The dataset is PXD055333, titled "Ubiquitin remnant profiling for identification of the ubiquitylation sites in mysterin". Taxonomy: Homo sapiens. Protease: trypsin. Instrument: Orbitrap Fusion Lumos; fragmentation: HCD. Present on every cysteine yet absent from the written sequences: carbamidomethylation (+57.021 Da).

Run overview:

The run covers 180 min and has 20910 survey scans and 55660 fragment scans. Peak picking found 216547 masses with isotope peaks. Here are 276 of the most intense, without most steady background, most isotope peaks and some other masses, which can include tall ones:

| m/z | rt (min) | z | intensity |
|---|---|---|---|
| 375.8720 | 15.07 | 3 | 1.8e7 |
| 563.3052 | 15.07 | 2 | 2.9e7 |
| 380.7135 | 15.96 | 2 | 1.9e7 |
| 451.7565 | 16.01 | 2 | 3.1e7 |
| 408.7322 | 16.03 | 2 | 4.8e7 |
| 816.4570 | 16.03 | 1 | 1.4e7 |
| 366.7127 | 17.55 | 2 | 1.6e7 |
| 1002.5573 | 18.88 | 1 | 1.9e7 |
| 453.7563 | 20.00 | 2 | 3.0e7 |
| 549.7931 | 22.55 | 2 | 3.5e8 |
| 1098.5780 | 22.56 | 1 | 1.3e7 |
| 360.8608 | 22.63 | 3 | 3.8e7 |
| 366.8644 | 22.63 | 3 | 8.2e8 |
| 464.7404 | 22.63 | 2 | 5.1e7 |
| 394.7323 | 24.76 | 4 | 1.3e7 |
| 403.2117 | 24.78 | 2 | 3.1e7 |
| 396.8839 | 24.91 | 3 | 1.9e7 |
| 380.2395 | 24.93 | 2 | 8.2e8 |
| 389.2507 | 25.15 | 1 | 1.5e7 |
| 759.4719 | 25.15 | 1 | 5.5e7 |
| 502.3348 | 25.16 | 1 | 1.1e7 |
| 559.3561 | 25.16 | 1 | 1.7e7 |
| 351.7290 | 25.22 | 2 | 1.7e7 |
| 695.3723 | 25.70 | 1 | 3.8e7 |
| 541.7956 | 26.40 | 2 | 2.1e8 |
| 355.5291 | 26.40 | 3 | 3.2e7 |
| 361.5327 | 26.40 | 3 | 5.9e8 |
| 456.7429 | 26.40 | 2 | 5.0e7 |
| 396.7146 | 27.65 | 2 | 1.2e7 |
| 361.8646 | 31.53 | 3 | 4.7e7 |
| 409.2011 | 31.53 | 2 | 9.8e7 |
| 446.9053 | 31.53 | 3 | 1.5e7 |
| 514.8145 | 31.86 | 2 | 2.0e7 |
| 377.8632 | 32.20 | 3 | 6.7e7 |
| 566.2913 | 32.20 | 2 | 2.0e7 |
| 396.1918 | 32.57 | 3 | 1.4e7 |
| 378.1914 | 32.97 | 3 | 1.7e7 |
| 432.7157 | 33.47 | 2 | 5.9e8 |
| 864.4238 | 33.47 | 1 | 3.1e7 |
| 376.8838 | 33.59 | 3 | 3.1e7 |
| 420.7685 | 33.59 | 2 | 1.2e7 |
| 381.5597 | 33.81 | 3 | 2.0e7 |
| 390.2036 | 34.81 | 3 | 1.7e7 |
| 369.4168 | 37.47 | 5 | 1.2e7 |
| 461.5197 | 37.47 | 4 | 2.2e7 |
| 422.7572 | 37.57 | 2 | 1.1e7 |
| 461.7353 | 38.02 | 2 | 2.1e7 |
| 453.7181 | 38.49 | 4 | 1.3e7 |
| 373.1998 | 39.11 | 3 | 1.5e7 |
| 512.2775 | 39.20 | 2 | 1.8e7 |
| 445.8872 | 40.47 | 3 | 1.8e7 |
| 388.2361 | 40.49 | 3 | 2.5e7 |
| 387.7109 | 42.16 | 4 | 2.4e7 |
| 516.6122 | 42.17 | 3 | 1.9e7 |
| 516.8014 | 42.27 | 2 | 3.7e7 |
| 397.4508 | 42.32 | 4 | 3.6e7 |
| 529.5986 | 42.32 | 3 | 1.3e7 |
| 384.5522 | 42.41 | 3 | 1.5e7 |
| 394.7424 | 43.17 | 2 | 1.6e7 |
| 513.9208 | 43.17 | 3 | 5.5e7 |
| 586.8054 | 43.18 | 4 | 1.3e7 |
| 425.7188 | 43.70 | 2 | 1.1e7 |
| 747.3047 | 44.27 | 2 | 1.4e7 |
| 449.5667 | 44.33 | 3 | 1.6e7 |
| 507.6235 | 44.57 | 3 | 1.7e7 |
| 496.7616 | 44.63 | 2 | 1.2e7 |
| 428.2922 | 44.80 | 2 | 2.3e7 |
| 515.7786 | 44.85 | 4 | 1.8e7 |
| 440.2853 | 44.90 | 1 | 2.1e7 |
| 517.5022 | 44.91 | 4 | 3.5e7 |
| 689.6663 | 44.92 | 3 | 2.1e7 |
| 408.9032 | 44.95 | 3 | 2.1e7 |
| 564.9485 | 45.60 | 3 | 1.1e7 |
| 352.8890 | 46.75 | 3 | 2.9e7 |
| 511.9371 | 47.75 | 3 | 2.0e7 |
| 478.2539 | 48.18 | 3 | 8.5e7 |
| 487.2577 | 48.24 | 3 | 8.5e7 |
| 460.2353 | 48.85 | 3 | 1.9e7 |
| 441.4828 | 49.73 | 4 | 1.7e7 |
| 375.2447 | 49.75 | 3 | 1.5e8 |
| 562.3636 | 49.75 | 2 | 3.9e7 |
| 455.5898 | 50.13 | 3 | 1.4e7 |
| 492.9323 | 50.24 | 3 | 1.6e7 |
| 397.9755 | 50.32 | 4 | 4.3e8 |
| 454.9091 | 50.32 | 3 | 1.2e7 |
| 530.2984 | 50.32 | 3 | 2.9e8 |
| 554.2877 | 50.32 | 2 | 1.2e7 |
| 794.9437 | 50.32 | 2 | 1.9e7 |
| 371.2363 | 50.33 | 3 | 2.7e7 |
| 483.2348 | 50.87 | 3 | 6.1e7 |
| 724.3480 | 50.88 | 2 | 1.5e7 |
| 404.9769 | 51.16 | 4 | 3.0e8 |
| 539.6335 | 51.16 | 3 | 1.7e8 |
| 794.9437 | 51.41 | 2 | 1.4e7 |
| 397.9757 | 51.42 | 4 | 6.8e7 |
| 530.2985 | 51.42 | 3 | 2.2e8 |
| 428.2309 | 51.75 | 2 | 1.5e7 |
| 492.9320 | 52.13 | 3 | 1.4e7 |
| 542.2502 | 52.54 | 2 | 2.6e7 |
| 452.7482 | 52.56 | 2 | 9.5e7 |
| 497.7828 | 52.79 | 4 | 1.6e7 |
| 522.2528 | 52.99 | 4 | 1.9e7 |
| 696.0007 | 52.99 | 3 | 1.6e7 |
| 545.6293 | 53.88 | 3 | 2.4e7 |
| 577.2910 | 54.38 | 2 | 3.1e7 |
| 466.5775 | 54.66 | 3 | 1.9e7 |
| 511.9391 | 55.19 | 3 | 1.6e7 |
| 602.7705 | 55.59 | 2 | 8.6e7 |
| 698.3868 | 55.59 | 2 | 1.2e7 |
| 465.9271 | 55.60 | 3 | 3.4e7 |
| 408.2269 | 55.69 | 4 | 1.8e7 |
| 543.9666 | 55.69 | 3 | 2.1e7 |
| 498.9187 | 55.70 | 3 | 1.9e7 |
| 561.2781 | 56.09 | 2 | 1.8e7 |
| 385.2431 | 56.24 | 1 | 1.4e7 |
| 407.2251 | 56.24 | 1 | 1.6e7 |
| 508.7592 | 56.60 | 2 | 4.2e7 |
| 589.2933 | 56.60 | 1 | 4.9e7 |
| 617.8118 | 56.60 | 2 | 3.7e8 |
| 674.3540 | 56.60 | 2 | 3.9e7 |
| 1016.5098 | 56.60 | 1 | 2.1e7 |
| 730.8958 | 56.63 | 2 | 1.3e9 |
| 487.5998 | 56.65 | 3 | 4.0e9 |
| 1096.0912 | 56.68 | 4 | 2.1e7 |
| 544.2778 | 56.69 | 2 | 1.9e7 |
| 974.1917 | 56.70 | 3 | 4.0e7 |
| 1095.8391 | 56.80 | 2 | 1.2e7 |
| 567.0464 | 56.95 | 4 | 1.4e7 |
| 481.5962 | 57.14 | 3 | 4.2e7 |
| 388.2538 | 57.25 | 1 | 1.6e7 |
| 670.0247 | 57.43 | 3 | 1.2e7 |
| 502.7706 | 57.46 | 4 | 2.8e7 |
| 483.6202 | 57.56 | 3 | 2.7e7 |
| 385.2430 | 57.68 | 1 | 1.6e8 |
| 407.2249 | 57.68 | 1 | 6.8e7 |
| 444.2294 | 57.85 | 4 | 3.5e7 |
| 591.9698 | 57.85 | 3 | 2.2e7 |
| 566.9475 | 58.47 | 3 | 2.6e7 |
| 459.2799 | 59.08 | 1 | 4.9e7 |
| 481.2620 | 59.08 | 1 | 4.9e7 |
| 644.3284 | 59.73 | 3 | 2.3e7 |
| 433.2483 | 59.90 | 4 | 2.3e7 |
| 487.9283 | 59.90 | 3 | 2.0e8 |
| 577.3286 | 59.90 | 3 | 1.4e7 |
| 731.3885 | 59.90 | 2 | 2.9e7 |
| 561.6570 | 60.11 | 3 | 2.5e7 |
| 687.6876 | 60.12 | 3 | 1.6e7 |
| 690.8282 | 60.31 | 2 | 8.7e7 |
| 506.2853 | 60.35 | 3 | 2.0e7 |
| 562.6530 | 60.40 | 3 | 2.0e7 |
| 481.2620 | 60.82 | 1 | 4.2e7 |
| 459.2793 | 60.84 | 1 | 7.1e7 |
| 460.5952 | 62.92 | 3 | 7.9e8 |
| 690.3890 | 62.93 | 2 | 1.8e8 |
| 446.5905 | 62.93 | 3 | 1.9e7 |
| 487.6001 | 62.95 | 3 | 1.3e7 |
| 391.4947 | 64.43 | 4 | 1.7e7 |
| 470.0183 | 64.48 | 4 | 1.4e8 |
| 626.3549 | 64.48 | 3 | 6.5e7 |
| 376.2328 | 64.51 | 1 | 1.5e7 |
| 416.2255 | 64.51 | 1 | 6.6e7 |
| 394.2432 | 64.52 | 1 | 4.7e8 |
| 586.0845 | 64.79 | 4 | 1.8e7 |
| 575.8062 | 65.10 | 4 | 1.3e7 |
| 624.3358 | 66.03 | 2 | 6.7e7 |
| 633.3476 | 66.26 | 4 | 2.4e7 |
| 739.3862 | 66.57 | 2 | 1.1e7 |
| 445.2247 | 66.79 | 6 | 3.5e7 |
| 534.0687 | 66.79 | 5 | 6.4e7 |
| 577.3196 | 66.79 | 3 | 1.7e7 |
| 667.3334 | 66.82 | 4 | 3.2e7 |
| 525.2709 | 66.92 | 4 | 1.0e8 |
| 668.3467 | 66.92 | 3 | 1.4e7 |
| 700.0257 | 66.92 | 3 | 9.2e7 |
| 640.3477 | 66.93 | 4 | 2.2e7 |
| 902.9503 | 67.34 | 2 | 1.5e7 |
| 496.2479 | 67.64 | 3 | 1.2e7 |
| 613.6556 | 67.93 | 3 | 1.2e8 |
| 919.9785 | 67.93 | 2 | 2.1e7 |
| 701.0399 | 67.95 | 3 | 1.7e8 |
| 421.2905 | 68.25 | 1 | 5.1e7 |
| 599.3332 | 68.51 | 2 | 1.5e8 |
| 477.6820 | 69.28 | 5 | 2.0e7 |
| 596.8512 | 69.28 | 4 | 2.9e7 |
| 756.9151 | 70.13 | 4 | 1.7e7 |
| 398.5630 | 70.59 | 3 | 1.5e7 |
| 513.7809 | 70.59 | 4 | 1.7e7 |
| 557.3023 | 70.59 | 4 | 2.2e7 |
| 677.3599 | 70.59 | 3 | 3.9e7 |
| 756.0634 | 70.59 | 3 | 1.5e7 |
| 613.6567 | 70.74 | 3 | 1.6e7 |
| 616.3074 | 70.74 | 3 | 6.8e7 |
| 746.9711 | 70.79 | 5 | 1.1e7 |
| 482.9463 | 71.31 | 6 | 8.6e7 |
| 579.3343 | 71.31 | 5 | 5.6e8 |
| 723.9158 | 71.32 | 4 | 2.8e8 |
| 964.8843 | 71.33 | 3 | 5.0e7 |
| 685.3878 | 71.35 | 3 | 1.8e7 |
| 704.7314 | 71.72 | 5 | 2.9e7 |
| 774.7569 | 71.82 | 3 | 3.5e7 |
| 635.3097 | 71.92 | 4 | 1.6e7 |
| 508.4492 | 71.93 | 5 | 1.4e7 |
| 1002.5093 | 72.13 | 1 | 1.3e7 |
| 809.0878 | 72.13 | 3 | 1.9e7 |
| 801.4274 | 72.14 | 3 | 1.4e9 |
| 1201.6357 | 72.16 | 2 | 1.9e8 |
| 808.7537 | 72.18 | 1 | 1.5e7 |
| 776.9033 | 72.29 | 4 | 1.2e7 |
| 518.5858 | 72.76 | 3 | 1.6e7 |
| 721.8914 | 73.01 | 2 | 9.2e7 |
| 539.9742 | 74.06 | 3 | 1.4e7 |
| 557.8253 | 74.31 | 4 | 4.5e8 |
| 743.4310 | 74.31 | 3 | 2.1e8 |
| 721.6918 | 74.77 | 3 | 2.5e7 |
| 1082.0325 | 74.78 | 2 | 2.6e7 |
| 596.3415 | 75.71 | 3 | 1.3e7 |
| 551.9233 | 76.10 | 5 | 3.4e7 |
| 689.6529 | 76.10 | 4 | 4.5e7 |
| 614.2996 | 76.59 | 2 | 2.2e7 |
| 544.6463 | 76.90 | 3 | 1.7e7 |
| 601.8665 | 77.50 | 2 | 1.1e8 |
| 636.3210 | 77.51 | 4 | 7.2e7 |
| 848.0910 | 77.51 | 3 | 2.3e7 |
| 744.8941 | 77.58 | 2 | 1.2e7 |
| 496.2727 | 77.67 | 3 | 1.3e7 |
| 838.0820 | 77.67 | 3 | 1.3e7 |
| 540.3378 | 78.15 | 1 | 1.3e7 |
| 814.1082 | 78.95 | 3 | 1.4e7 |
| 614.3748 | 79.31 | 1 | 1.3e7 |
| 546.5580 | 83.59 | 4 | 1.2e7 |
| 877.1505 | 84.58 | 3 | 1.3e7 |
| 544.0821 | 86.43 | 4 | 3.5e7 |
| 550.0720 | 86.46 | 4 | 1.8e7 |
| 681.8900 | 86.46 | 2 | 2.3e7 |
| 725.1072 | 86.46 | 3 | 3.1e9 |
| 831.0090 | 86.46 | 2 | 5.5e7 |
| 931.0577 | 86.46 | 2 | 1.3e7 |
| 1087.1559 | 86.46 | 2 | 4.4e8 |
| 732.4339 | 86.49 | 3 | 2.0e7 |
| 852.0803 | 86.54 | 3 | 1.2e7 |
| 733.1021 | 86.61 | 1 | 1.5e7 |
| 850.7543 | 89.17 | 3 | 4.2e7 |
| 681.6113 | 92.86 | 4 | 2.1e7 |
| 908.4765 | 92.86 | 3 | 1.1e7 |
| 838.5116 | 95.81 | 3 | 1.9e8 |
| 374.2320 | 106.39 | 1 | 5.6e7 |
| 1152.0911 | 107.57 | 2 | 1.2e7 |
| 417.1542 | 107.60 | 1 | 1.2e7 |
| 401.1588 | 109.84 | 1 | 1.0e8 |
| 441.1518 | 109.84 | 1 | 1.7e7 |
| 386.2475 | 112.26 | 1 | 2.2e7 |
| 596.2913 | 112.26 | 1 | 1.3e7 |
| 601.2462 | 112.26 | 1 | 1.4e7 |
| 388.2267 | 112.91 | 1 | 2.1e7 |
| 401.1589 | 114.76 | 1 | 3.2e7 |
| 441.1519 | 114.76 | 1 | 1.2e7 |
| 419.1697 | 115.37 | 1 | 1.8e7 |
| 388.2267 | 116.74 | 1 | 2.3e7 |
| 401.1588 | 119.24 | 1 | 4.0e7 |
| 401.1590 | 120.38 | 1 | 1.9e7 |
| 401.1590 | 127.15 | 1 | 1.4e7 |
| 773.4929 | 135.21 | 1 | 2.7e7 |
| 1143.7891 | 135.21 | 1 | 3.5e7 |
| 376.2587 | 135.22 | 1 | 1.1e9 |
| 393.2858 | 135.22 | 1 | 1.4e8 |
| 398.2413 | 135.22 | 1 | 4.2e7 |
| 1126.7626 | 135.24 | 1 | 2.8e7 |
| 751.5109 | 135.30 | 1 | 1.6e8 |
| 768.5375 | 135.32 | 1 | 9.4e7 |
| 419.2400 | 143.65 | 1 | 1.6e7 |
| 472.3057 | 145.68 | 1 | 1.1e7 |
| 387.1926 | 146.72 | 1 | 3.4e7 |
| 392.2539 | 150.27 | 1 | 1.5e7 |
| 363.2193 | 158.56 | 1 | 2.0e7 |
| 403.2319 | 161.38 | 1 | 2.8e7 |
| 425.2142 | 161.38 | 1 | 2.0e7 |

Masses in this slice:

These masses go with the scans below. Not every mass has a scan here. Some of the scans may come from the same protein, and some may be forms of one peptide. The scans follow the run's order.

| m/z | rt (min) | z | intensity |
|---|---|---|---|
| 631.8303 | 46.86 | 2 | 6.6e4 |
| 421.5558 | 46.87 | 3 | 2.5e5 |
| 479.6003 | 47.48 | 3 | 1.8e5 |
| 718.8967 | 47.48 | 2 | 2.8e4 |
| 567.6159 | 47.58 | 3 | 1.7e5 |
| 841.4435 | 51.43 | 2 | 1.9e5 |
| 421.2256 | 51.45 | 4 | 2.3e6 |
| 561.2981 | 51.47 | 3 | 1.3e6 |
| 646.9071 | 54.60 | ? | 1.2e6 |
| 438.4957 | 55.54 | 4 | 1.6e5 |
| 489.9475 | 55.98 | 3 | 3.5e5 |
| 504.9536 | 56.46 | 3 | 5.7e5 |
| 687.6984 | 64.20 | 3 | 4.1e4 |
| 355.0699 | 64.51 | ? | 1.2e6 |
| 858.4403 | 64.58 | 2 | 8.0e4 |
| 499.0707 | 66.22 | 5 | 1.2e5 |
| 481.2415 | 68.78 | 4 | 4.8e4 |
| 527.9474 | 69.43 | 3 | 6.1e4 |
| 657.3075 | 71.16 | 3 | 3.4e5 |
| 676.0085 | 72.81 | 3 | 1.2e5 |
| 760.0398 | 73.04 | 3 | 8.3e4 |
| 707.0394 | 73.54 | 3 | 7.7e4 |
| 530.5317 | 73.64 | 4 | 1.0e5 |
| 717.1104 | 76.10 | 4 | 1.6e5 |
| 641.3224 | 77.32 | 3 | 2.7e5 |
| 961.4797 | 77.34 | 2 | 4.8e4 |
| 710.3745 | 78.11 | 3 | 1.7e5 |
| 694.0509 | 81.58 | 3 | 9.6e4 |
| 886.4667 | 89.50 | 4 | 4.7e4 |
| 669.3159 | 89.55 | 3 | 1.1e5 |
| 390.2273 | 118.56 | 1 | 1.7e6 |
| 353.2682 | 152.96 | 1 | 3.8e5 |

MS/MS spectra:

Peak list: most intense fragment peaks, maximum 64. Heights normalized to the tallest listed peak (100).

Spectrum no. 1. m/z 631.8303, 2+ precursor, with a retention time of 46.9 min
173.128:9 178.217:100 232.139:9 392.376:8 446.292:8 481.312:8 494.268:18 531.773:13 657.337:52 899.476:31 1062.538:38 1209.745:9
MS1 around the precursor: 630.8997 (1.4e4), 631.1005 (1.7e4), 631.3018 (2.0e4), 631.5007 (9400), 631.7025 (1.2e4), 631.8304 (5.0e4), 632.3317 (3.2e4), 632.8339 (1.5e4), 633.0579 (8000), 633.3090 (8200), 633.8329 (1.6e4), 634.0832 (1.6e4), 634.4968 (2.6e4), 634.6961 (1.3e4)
Ranking: {"VTYK(+114.04)YYVGR": "99%"}
Protein: PCI domain-containing protein 2 (PCID2, Q5JVF3)
Marked peaks: 173.128: a2, 232.139: y2, 494.268: y4, 531.773: y7++, 657.337: y5, 899.476: y6, 1062.538: y7

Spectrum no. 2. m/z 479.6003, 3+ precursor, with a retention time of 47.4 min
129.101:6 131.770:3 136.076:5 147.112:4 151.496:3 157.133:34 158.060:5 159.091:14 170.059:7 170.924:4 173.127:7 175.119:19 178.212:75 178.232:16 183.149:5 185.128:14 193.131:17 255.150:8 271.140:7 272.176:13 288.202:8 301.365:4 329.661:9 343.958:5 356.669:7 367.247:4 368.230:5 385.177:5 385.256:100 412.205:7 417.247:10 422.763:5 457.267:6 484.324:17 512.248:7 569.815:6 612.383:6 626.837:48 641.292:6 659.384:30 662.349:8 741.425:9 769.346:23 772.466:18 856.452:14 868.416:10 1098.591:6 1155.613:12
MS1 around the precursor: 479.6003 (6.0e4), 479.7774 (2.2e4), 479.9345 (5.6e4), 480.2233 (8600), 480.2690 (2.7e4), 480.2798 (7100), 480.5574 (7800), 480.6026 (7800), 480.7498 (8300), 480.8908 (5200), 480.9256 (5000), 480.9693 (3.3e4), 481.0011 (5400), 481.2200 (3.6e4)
Ranking: {"LAPGK(+114.04)DEQVPIR": "99%"}
Protein: Solute carrier family 52, riboflavin transporter, member 2 (SLC52A2, Q9HAB3)
Marked peaks: 157.133: a2, 175.119: y1, 185.128: b2, 193.131: y3++, 288.202: y2, 367.247: y3-H2O, 368.230: y3-NH3, 385.256: y3, 484.324: y4, 512.248: int(PGK(+114.04)D), 612.383: y5, 626.837: y10++, 641.292: int(PGK(+114.04)DE), 662.349: y11++, 741.425: y6, 769.346: int(PGK(+114.04)DEQ), 856.452: y7, 1098.591: y8, 1155.613: y9

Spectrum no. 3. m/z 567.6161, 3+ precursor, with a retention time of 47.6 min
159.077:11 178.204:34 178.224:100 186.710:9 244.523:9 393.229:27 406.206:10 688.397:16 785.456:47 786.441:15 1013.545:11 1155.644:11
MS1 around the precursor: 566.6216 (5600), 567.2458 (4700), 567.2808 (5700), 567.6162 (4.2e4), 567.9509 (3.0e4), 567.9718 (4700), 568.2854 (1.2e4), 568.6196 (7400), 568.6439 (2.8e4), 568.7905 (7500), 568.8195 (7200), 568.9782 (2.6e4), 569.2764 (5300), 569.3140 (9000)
Ranking: {"SAEEEAADLPTK(+114.04)PTK": "80%", "SAEEEAADLPTKPTK(+114.04)": "10%"}
Protein: PEST proteolytic signal-containing nuclear protein (PCNP, Q8WW12)
Marked peaks under the best match: 159.077: b2, 393.229: y6++, 688.397: y5, 785.456: y6, 1013.545: y8, 1155.644: y10

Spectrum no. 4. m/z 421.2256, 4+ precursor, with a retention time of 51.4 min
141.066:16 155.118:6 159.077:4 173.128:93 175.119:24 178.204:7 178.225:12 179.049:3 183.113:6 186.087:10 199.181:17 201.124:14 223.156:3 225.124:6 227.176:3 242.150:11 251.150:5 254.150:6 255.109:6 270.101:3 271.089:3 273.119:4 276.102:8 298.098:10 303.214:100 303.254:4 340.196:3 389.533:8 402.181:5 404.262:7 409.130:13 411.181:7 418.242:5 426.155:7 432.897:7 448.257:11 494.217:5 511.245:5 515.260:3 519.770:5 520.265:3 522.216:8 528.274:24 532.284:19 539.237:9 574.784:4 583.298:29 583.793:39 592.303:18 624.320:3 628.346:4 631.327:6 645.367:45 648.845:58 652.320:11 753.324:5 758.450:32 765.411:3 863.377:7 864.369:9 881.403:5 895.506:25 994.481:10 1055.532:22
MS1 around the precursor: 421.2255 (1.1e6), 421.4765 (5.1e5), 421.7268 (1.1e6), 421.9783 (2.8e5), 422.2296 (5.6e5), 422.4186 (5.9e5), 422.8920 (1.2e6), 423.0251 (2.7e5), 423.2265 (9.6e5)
Ranking: {"GGASIIQCHILNDKR": "99%"}
Protein: WD repeat-containing protein 48 (WDR48, Q8TAF3)
Marked peaks: 141.066: int(AS-H2O), 159.077: int(AS), 173.128: int(SI-CO), 175.119: y1, 183.113: int(SI-H2O), 186.087: b3, 199.181: int(II-CO), 201.124: int(SI), 223.156: int(HI-CO), 227.176: int(II), 242.150: int(IQ), 251.150: int(HI), 255.109: b4-H2O, 270.101: int(CH-CO), 273.119: b4, 298.098: int(CH), 303.214: y2, 402.181: int(IQC), 411.181: int(CHI), 418.242: y3, 426.155: int(QCH), 432.897: y10+++, 448.257: y7++, 515.260: y4-NH3, 528.274: y8++, 532.284: y4, 539.237: int(IQCH), 583.298: y9-H2O++, 583.793: y9-NH3++, 592.303: y9++, 628.346: y5-NH3, 645.367: y5, 648.845: y10++, 758.450: y6, 895.506: y7, 1055.532: y8

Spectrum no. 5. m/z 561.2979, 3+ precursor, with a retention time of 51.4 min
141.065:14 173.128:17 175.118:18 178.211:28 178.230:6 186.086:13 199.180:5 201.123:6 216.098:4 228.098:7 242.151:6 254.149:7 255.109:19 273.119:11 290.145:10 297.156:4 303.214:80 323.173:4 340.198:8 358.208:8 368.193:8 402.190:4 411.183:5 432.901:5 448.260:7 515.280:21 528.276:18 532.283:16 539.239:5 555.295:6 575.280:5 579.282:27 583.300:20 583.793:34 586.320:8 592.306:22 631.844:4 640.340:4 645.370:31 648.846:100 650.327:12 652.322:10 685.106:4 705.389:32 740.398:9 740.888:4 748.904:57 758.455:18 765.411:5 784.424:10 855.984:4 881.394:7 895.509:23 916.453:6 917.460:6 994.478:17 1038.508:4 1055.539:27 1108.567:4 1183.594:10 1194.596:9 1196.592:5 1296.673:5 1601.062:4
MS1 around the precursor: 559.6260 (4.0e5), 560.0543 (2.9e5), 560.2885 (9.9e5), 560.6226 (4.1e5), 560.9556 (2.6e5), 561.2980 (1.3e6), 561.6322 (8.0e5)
The same neutral mass as scan 4, at another charge and at about the same time. Recurring here: scan 4's y5, y6, y7, y7++, y8, y8++, y9++ and y10++.
Ranking: {"GGASIIQCHILNDKR": "99%"}
Protein: WD repeat-containing protein 48 (WDR48, Q8TAF3)
Marked peaks: 173.128: int(SI-CO), 175.118: y1, 186.086: b3, 201.123: int(SI), 216.098: int(GAS), 242.151: int(IQ), 255.109: b4-H2O, 273.119: b4, 303.214: y2, 368.193: b5-H2O, 411.183: int(CHI), 448.260: y7++, 528.276: y8++, 532.283: y4, 539.239: int(IQCH), 555.295: p-H2O+++, 583.300: y9-H2O++, 583.793: y9-NH3++, 592.306: y9++, 640.340: y10-NH3++, 645.370: y5, 648.846: y10++, 705.389: y11++, 740.398: y12-NH3++, 748.904: y12++, 758.455: y6, 784.424: y13++, 895.509: y7, 1038.508: y8-NH3, 1055.539: y8, 1183.594: y9, 1296.673: y10

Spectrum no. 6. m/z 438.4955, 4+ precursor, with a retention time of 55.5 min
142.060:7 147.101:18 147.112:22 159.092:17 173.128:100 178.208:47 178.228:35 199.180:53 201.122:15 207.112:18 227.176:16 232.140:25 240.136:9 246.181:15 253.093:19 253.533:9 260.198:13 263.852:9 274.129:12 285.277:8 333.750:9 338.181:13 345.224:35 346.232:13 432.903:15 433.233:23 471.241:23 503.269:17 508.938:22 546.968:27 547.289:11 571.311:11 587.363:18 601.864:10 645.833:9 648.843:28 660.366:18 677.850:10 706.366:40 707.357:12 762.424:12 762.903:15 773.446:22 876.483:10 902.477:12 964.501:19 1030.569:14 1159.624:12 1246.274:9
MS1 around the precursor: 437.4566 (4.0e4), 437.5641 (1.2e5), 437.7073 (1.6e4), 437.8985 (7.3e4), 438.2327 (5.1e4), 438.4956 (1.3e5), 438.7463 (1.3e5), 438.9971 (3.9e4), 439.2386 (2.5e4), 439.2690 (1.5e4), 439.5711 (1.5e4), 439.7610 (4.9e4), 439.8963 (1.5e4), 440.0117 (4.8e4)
Ranking: {"ILLDHEKEWK(+114.04)LGR": "99%"}
Protein: Arginine--tRNA ligase, cytoplasmic (RARS1, P54136)
Marked peaks: 159.092: imm(W), 199.180: a2, 227.176: b2, 232.140: y2, 345.224: y3, 432.903: y9+++, 471.241: y10+++, 508.938: y11+++, 571.311: y8-H2O++, 587.363: y4, 648.843: y9++, 706.366: y10++, 762.903: y11++, 773.446: y5, 902.477: y6, 1030.569: y7, 1159.624: y8

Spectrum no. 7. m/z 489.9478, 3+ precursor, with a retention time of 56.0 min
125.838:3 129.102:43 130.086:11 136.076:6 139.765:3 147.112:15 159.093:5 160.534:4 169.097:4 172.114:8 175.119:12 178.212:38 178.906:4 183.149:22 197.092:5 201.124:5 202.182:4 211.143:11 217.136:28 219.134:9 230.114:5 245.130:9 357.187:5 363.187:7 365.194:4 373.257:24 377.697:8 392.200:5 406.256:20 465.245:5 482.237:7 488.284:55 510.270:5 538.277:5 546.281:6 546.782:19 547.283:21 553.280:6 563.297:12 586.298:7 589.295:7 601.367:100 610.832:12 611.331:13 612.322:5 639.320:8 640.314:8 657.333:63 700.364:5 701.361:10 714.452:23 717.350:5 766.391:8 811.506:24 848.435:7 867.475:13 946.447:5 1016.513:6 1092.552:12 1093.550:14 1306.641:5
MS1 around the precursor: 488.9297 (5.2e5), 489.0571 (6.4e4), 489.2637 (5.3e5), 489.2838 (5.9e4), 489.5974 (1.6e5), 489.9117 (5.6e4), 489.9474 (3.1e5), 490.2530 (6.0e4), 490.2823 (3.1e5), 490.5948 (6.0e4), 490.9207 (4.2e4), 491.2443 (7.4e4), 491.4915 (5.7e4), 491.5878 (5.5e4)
Ranking: {"NK(+114.04)TGAAPIIDVVR": "99%"}
Protein: Large ribosomal subunit protein uL15 (RPL27A, P46776)
Marked peaks: 169.097: int(AP), 175.119: y1, 183.149: int(PI-CO), 211.143: int(PI), 230.114: int(TGA), 357.187: b2, 373.257: y3, 377.697: b7++, 406.256: y7++, 488.284: y4, 586.298: b5, 601.367: y5, 639.320: b6-H2O, 657.333: b6, 714.452: y6, 811.506: y7, 867.475: b8

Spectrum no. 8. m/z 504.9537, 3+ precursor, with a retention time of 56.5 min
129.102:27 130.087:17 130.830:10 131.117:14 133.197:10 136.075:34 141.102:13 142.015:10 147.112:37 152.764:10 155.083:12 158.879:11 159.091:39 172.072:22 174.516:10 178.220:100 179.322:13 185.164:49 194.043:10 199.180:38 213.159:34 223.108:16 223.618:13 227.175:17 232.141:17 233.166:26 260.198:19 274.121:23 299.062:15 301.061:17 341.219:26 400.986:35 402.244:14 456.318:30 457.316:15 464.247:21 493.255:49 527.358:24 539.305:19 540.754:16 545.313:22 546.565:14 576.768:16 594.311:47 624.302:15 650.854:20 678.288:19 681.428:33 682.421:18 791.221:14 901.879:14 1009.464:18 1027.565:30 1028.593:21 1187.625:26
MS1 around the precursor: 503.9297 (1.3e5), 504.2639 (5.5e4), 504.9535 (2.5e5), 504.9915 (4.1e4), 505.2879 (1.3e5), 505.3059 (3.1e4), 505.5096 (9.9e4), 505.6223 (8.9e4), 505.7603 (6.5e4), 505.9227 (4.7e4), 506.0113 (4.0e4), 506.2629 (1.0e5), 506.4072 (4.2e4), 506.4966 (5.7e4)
Ranking: {"VLICEEK(+114.04)APVLK": "99%"}
Protein: WD repeat-containing protein 48 (WDR48, Q8TAF3)
Marked peaks: 129.102: y1-H2O, 130.087: y1-NH3, 147.112: y1, 185.164: a2, 213.159: b2, 260.198: y2, 456.318: y4, 527.358: y5, 594.311: y9++, 650.854: y10++, 1027.565: y8, 1187.625: y9

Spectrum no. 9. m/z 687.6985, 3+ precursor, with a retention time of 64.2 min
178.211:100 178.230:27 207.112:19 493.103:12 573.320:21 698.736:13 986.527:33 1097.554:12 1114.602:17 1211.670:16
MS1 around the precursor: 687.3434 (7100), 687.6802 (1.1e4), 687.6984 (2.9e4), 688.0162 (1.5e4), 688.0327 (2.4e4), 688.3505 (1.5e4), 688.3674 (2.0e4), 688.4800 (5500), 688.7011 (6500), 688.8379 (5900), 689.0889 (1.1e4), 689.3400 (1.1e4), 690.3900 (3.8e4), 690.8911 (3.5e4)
Ranking: {"AYQCVVLLQGK(+114.04)NPDITK": "60%"}
Protein: Arginine--tRNA ligase, cytoplasmic (RARS1, P54136), if the peptide is right
Marked peaks: 207.112: a2, 573.320: y5, 986.527: y8, 1097.554: y9-NH3, 1114.602: y9

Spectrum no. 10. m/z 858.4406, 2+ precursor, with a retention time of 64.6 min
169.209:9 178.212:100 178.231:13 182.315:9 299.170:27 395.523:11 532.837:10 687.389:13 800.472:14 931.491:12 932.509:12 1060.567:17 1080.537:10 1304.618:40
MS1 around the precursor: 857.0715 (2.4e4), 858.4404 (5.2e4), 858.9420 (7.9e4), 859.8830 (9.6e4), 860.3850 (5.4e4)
Ranking: {"LANIDEEMLQK(+114.04)AAR": "90%"}
Protein: Arginine--tRNA ligase, cytoplasmic (RARS1, P54136)
Marked peaks: 299.170: b3, 687.389: y5, 800.472: y6, 1060.567: y8, 1304.618: y10

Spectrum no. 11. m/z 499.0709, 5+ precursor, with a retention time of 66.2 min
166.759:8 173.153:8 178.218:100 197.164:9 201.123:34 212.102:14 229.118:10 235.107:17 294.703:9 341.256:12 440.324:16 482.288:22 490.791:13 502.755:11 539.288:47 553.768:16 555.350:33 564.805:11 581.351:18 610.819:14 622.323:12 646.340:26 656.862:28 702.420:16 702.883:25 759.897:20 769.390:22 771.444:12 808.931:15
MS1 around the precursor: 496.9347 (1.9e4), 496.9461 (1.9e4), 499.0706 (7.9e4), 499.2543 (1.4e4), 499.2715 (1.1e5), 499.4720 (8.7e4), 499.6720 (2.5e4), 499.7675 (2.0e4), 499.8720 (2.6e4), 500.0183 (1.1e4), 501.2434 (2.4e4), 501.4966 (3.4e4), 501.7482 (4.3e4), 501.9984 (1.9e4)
Ranking: {"KVIVDFSSPNIAK(+114.04)EMHVGHLR": "99%"}
Protein: Arginine--tRNA ligase, cytoplasmic (RARS1, P54136)
Marked peaks: 212.102: int(PN), 235.107: int(FS), 341.256: b3, 440.324: b4, 482.288: y4, 539.288: y13+++, 555.350: b5, 581.351: y5, 610.819: y9++, 646.340: y10++, 702.420: b6, 702.883: y11++, 759.897: y12++, 771.444: b7-H2O

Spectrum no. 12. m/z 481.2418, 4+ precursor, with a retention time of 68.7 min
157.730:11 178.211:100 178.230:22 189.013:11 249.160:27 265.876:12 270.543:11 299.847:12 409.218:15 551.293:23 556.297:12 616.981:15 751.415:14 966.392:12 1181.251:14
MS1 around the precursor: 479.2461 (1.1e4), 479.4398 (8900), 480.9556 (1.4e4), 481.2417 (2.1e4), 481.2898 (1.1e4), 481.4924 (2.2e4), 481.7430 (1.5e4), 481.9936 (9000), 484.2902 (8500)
Ranking: {"YIDDKDVFQK(+114.04)FYAR": "40%", "YIDDK(+114.04)DVFQKFYAR": "20%"}
Protein: Cullin-2 (CUL2, Q13617), if the peptide is right
Marked peaks under the best match: 249.160: a2, 409.218: y3, 556.297: y4

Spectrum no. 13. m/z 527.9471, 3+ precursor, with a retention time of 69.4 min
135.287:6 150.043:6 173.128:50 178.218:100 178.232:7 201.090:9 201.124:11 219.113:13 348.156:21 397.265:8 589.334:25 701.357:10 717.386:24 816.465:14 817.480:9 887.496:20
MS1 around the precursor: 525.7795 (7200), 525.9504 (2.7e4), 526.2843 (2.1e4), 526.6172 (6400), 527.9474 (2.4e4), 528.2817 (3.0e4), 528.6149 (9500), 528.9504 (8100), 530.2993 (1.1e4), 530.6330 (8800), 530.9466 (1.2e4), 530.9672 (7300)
Ranking: {"SLFAEFAVQAEK(+114.04)K": "80%", "SLFAEFAVQAEKK(+114.04)": "10%"}
Protein: Protein furry homolog-like (FRYL, O94915)
Marked peaks under the best match: 173.128: a2, 201.090: int(AE), 201.124: b2, 219.113: int(FA), 348.156: int(FAE), 589.334: y4, 717.386: y5, 816.465: y6, 887.496: y7

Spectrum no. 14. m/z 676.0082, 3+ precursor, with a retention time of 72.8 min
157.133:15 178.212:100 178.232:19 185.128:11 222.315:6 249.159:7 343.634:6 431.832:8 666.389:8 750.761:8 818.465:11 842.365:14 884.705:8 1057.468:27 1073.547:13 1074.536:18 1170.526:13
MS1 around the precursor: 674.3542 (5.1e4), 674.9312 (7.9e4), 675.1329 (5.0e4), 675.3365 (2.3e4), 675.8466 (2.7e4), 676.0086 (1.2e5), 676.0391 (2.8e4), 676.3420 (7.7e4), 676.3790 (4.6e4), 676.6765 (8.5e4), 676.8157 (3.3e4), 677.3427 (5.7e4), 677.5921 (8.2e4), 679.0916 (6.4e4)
Ranking: {"ALVGLCK(+114.04)LGSAGGTDFSMK": "60%"}
Protein: Protein unc-45 homolog A (UNC45A, Q9H3U1), if the peptide is right
Marked peaks: 157.133: a2, 185.128: b2, 842.365: y8, 1057.468: y11, 1170.526: y12

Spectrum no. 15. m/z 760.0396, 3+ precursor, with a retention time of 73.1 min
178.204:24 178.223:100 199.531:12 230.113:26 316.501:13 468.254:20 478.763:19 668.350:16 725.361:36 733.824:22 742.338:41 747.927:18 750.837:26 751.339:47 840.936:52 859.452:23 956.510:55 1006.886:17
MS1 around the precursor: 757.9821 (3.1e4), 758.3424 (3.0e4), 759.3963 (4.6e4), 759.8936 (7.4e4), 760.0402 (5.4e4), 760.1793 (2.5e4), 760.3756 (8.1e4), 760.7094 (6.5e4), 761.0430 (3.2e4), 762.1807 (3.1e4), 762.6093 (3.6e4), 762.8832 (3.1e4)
Ranking: {"EAFSYPQK(+114.04)QEPPEMELLK": "60%"}
Protein: Trafficking protein particle complex subunit 8 (TRAPPC8, Q9Y2L5), if the peptide is right
Marked peaks: 468.254: int(PQK(+114.04)), 478.763: y8++, 725.361: int(PQK(+114.04)QE), 840.936: y13++, 859.452: y7, 956.510: y8

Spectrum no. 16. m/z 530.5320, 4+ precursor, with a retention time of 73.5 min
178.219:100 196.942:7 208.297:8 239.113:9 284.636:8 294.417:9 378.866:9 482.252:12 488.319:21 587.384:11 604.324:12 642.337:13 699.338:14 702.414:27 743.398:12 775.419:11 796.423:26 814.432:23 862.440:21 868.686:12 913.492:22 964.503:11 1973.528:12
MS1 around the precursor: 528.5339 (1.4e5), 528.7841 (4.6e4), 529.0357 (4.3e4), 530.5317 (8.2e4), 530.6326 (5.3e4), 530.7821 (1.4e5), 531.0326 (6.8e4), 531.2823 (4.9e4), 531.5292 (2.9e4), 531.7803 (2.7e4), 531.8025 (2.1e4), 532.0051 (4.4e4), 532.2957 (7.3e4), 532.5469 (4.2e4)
Ranking: {"MLHFLTAVVGSTCDVK(+114.04)VK": "99%"}
Protein: Ataxin-2-like protein (ATXN2L, Q8WWM7)
Marked peaks: 482.252: y7++, 488.319: y3, 587.384: y4, 642.337: b5, 702.414: y5, 743.398: b6, 796.423: b7-H2O, 814.432: b7, 862.440: y6, 913.492: b8

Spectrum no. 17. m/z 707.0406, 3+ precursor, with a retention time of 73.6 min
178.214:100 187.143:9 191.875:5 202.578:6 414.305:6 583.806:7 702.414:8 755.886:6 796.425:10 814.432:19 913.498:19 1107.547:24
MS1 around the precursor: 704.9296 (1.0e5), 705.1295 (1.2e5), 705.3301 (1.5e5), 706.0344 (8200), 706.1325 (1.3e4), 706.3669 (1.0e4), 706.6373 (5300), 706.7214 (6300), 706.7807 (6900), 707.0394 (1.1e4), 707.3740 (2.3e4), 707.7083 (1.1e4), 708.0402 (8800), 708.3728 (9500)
The same neutral mass as scan 16, at another charge and at about the same time. Recurring here: scan 16's b7, b8 and y5.
Ranking: {"MLHFLTAVVGSTCDVK(+114.04)VK": "60%"}
Protein: Ataxin-2-like protein (ATXN2L, Q8WWM7), if the peptide is right
Marked peaks: 702.414: y5, 796.425: b7-H2O, 814.432: b7, 913.498: b8, 1107.547: y9

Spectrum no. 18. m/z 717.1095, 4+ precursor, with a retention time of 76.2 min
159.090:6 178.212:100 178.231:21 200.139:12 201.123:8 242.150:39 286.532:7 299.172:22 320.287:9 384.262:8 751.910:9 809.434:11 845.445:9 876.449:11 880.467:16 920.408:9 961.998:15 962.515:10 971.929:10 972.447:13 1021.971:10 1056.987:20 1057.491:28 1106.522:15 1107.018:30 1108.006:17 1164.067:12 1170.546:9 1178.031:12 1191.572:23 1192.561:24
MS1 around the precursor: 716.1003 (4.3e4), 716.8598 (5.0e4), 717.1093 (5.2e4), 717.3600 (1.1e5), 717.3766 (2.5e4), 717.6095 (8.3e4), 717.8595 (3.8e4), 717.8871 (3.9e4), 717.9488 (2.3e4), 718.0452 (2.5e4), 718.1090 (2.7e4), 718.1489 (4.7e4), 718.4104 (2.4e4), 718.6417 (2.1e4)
Ranking: not identified

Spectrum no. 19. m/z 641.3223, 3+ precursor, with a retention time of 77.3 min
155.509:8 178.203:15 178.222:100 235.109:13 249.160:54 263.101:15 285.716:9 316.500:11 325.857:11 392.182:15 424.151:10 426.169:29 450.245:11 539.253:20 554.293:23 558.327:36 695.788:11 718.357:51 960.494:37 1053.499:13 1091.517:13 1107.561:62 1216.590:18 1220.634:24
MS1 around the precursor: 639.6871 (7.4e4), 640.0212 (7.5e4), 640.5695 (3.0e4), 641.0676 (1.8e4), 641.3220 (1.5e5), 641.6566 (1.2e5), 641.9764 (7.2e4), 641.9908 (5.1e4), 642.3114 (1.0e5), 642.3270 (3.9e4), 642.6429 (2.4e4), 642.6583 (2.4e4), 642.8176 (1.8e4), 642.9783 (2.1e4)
Ranking: {"LYDFYLFK(+114.04)CPQSVK": "99%"}
Protein: Transcriptional regulator QRICH1 (QRICH1, Q2TAL8)
Marked peaks: 235.109: int(DF-CO), 249.160: a2, 263.101: int(DF), 392.182: b3, 426.169: int(YDF), 539.253: b4, 554.293: y8++, 558.327: y5, 718.357: y6, 960.494: y7, 1107.561: y8, 1220.634: y9

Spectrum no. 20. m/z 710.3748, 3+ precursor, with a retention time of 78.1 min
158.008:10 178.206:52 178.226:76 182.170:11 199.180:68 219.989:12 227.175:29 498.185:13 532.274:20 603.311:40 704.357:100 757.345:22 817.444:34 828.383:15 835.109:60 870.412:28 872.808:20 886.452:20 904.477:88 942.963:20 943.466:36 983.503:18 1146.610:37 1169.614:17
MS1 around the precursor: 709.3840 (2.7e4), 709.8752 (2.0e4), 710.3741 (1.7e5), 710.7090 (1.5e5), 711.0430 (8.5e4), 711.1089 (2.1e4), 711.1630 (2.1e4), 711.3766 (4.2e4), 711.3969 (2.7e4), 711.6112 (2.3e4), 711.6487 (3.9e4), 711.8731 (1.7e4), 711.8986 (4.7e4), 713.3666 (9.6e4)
Ranking: {"LLQQEEEIK(+114.04)SLTAEIDR": "99%"}
Protein: Arginine--tRNA ligase, cytoplasmic (RARS1, P54136)
Marked peaks: 199.180: a2, 227.175: b2, 532.274: y4, 603.311: y5, 704.357: y6, 817.444: y7, 870.412: b7, 904.477: y8, 942.963: y15-H2O++, 943.466: y15-NH3++, 983.503: b8, 1146.610: y9

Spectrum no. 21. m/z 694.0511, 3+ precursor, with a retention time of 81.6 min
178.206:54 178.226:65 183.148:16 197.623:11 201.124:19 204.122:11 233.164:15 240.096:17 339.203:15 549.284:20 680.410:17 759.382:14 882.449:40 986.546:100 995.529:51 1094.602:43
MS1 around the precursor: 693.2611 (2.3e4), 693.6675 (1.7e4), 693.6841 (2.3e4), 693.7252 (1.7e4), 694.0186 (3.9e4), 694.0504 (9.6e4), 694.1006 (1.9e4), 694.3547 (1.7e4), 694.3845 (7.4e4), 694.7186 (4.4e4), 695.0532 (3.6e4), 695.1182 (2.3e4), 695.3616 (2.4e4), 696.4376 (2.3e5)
Ranking: {"(+42.01)-SQVLFHQLVPLQVK(+114.04)CK": "85%"}
Protein: Spindle assembly abnormal protein 6 homolog (SASS6, Q6UVJ0)
Marked peaks: 240.096: b2-H2O, 339.203: int(PLQ), 549.284: y3, 680.410: int(PLQVK(+114.04)), 759.382: y5-NH3, 882.449: b7, 986.546: y7, 995.529: b8, 1094.602: b9

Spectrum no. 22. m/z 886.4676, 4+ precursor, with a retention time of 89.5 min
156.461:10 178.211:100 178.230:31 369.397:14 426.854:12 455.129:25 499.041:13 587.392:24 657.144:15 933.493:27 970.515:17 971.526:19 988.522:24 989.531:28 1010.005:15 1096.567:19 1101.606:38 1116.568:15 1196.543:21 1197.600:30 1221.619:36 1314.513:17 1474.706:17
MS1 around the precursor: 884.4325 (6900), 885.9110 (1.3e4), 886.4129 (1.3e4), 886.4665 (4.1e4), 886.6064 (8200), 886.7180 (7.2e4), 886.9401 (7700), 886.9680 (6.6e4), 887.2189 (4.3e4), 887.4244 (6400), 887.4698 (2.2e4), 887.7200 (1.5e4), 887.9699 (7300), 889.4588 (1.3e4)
Ranking: {"KIVFVPGCSIPLTIVK(+114.04)SDGGYTYDTSDLAAIK": "90%"}
Protein: Arginine--tRNA ligase, cytoplasmic (RARS1, P54136)
Marked peaks: 587.392: b5, 933.493: y9, 970.515: b9-H2O, 971.526: b9-H2O iso1, 988.522: b9, 989.531: b9 iso1, 1096.567: y10, 1101.606: b10, 1116.568: y20++, 1197.600: y11, 1221.619: y22++, 1474.706: y14

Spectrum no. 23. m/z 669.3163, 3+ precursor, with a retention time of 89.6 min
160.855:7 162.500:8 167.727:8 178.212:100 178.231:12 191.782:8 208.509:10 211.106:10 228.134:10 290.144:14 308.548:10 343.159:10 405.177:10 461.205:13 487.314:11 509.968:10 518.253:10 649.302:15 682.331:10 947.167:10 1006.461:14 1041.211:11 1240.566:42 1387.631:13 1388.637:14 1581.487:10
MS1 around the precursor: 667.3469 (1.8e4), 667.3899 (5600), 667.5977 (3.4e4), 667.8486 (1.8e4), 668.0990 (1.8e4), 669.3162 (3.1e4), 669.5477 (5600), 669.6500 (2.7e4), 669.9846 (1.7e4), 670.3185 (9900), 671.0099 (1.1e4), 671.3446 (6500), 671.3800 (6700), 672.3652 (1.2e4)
Ranking: {"LNDYIFSFDK(+114.04)MLDDR": "99%"}
Protein: Arginine--tRNA ligase, cytoplasmic (RARS1, P54136)
Marked peaks: 211.106: b2-NH3, 228.134: b2, 290.144: y2, 343.159: b3, 405.177: y3, 518.253: y4, 649.302: y5, 1006.461: y7, 1240.566: y9, 1387.631: y10, 1388.637: y10 iso1

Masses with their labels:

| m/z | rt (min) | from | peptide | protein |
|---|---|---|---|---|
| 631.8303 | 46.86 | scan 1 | VTYK(+114.04)YYVGR | PCID2 |
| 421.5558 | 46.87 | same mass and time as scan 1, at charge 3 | VTYK(+114.04)YYVGR | PCID2 |
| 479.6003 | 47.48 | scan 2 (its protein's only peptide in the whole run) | LAPGK(+114.04)DEQVPIR | SLC52A2 (rests on one peptide) |
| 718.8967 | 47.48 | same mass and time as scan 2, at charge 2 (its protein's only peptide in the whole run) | LAPGK(+114.04)DEQVPIR | SLC52A2 (rests on one peptide) |
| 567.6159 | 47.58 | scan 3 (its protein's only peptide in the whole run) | SAEEEAADLPTK(+114.04)PTK (site uncertain) | PCNP (rests on one peptide) |
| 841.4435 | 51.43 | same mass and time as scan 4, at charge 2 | GGASIIQCHILNDKR | WDR48 |
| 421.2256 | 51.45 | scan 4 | GGASIIQCHILNDKR | WDR48 |
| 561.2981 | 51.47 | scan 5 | GGASIIQCHILNDKR | WDR48 |
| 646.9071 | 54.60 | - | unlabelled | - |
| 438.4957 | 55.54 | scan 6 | ILLDHEKEWK(+114.04)LGR | RARS1 |
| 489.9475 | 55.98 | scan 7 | NK(+114.04)TGAAPIIDVVR | RPL27A |
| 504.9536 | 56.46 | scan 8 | VLICEEK(+114.04)APVLK | WDR48 |
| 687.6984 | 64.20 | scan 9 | AYQCVVLLQGK(+114.04)NPDITK (uncertain) | RARS1, if the peptide is right |
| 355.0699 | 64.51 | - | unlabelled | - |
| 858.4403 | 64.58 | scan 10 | LANIDEEMLQK(+114.04)AAR | RARS1 |
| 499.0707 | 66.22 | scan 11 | KVIVDFSSPNIAK(+114.04)EMHVGHLR | RARS1 |
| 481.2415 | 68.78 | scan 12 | YIDDKDVFQK(+114.04)FYAR (only a guess) | CUL2, if the peptide is right |
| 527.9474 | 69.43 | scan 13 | SLFAEFAVQAEK(+114.04)K (site uncertain) | FRYL |
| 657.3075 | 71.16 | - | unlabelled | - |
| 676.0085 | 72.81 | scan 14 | ALVGLCK(+114.04)LGSAGGTDFSMK (uncertain) | UNC45A, if the peptide is right |
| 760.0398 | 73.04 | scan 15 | EAFSYPQK(+114.04)QEPPEMELLK (uncertain) | TRAPPC8, if the peptide is right |
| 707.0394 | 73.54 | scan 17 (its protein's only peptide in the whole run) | MLHFLTAVVGSTCDVK(+114.04)VK (uncertain) | ATXN2L, if the peptide is right (rests on one peptide) |
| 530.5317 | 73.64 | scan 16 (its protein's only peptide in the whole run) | MLHFLTAVVGSTCDVK(+114.04)VK | ATXN2L (rests on one peptide) |
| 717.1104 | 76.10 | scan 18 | unlabelled | - |
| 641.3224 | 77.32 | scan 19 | LYDFYLFK(+114.04)CPQSVK | QRICH1 |
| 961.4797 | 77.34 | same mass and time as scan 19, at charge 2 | LYDFYLFK(+114.04)CPQSVK | QRICH1 |
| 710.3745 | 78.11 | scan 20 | LLQQEEEIK(+114.04)SLTAEIDR | RARS1 |
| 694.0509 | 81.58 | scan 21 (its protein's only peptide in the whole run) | (+42.01)-SQVLFHQLVPLQVK(+114.04)CK | SASS6 (rests on one peptide) |
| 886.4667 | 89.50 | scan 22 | KIVFVPGCSIPLTIVK(+114.04)SDGGYTYDTSDLAAIK | RARS1 |
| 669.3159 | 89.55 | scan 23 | LNDYIFSFDK(+114.04)MLDDR | RARS1 |
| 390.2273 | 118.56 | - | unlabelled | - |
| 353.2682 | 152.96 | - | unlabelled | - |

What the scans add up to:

- Scans 4, 5 and 8: 2 peptides of WD repeat-containing protein 48 (WDR48, Q8TAF3). These scans cover residues 288-299 and 359-373 of its 677 residues.
- Scans 6, 10, 11, 20, 22 and 23: 6 peptides of Arginine--tRNA ligase, cytoplasmic (RARS1, P54136). These scans cover residues 12-28, 193-213, 362-393, 513-527, 547-560 and 564-576 of its 660 residues. Scan 9 may belong here too.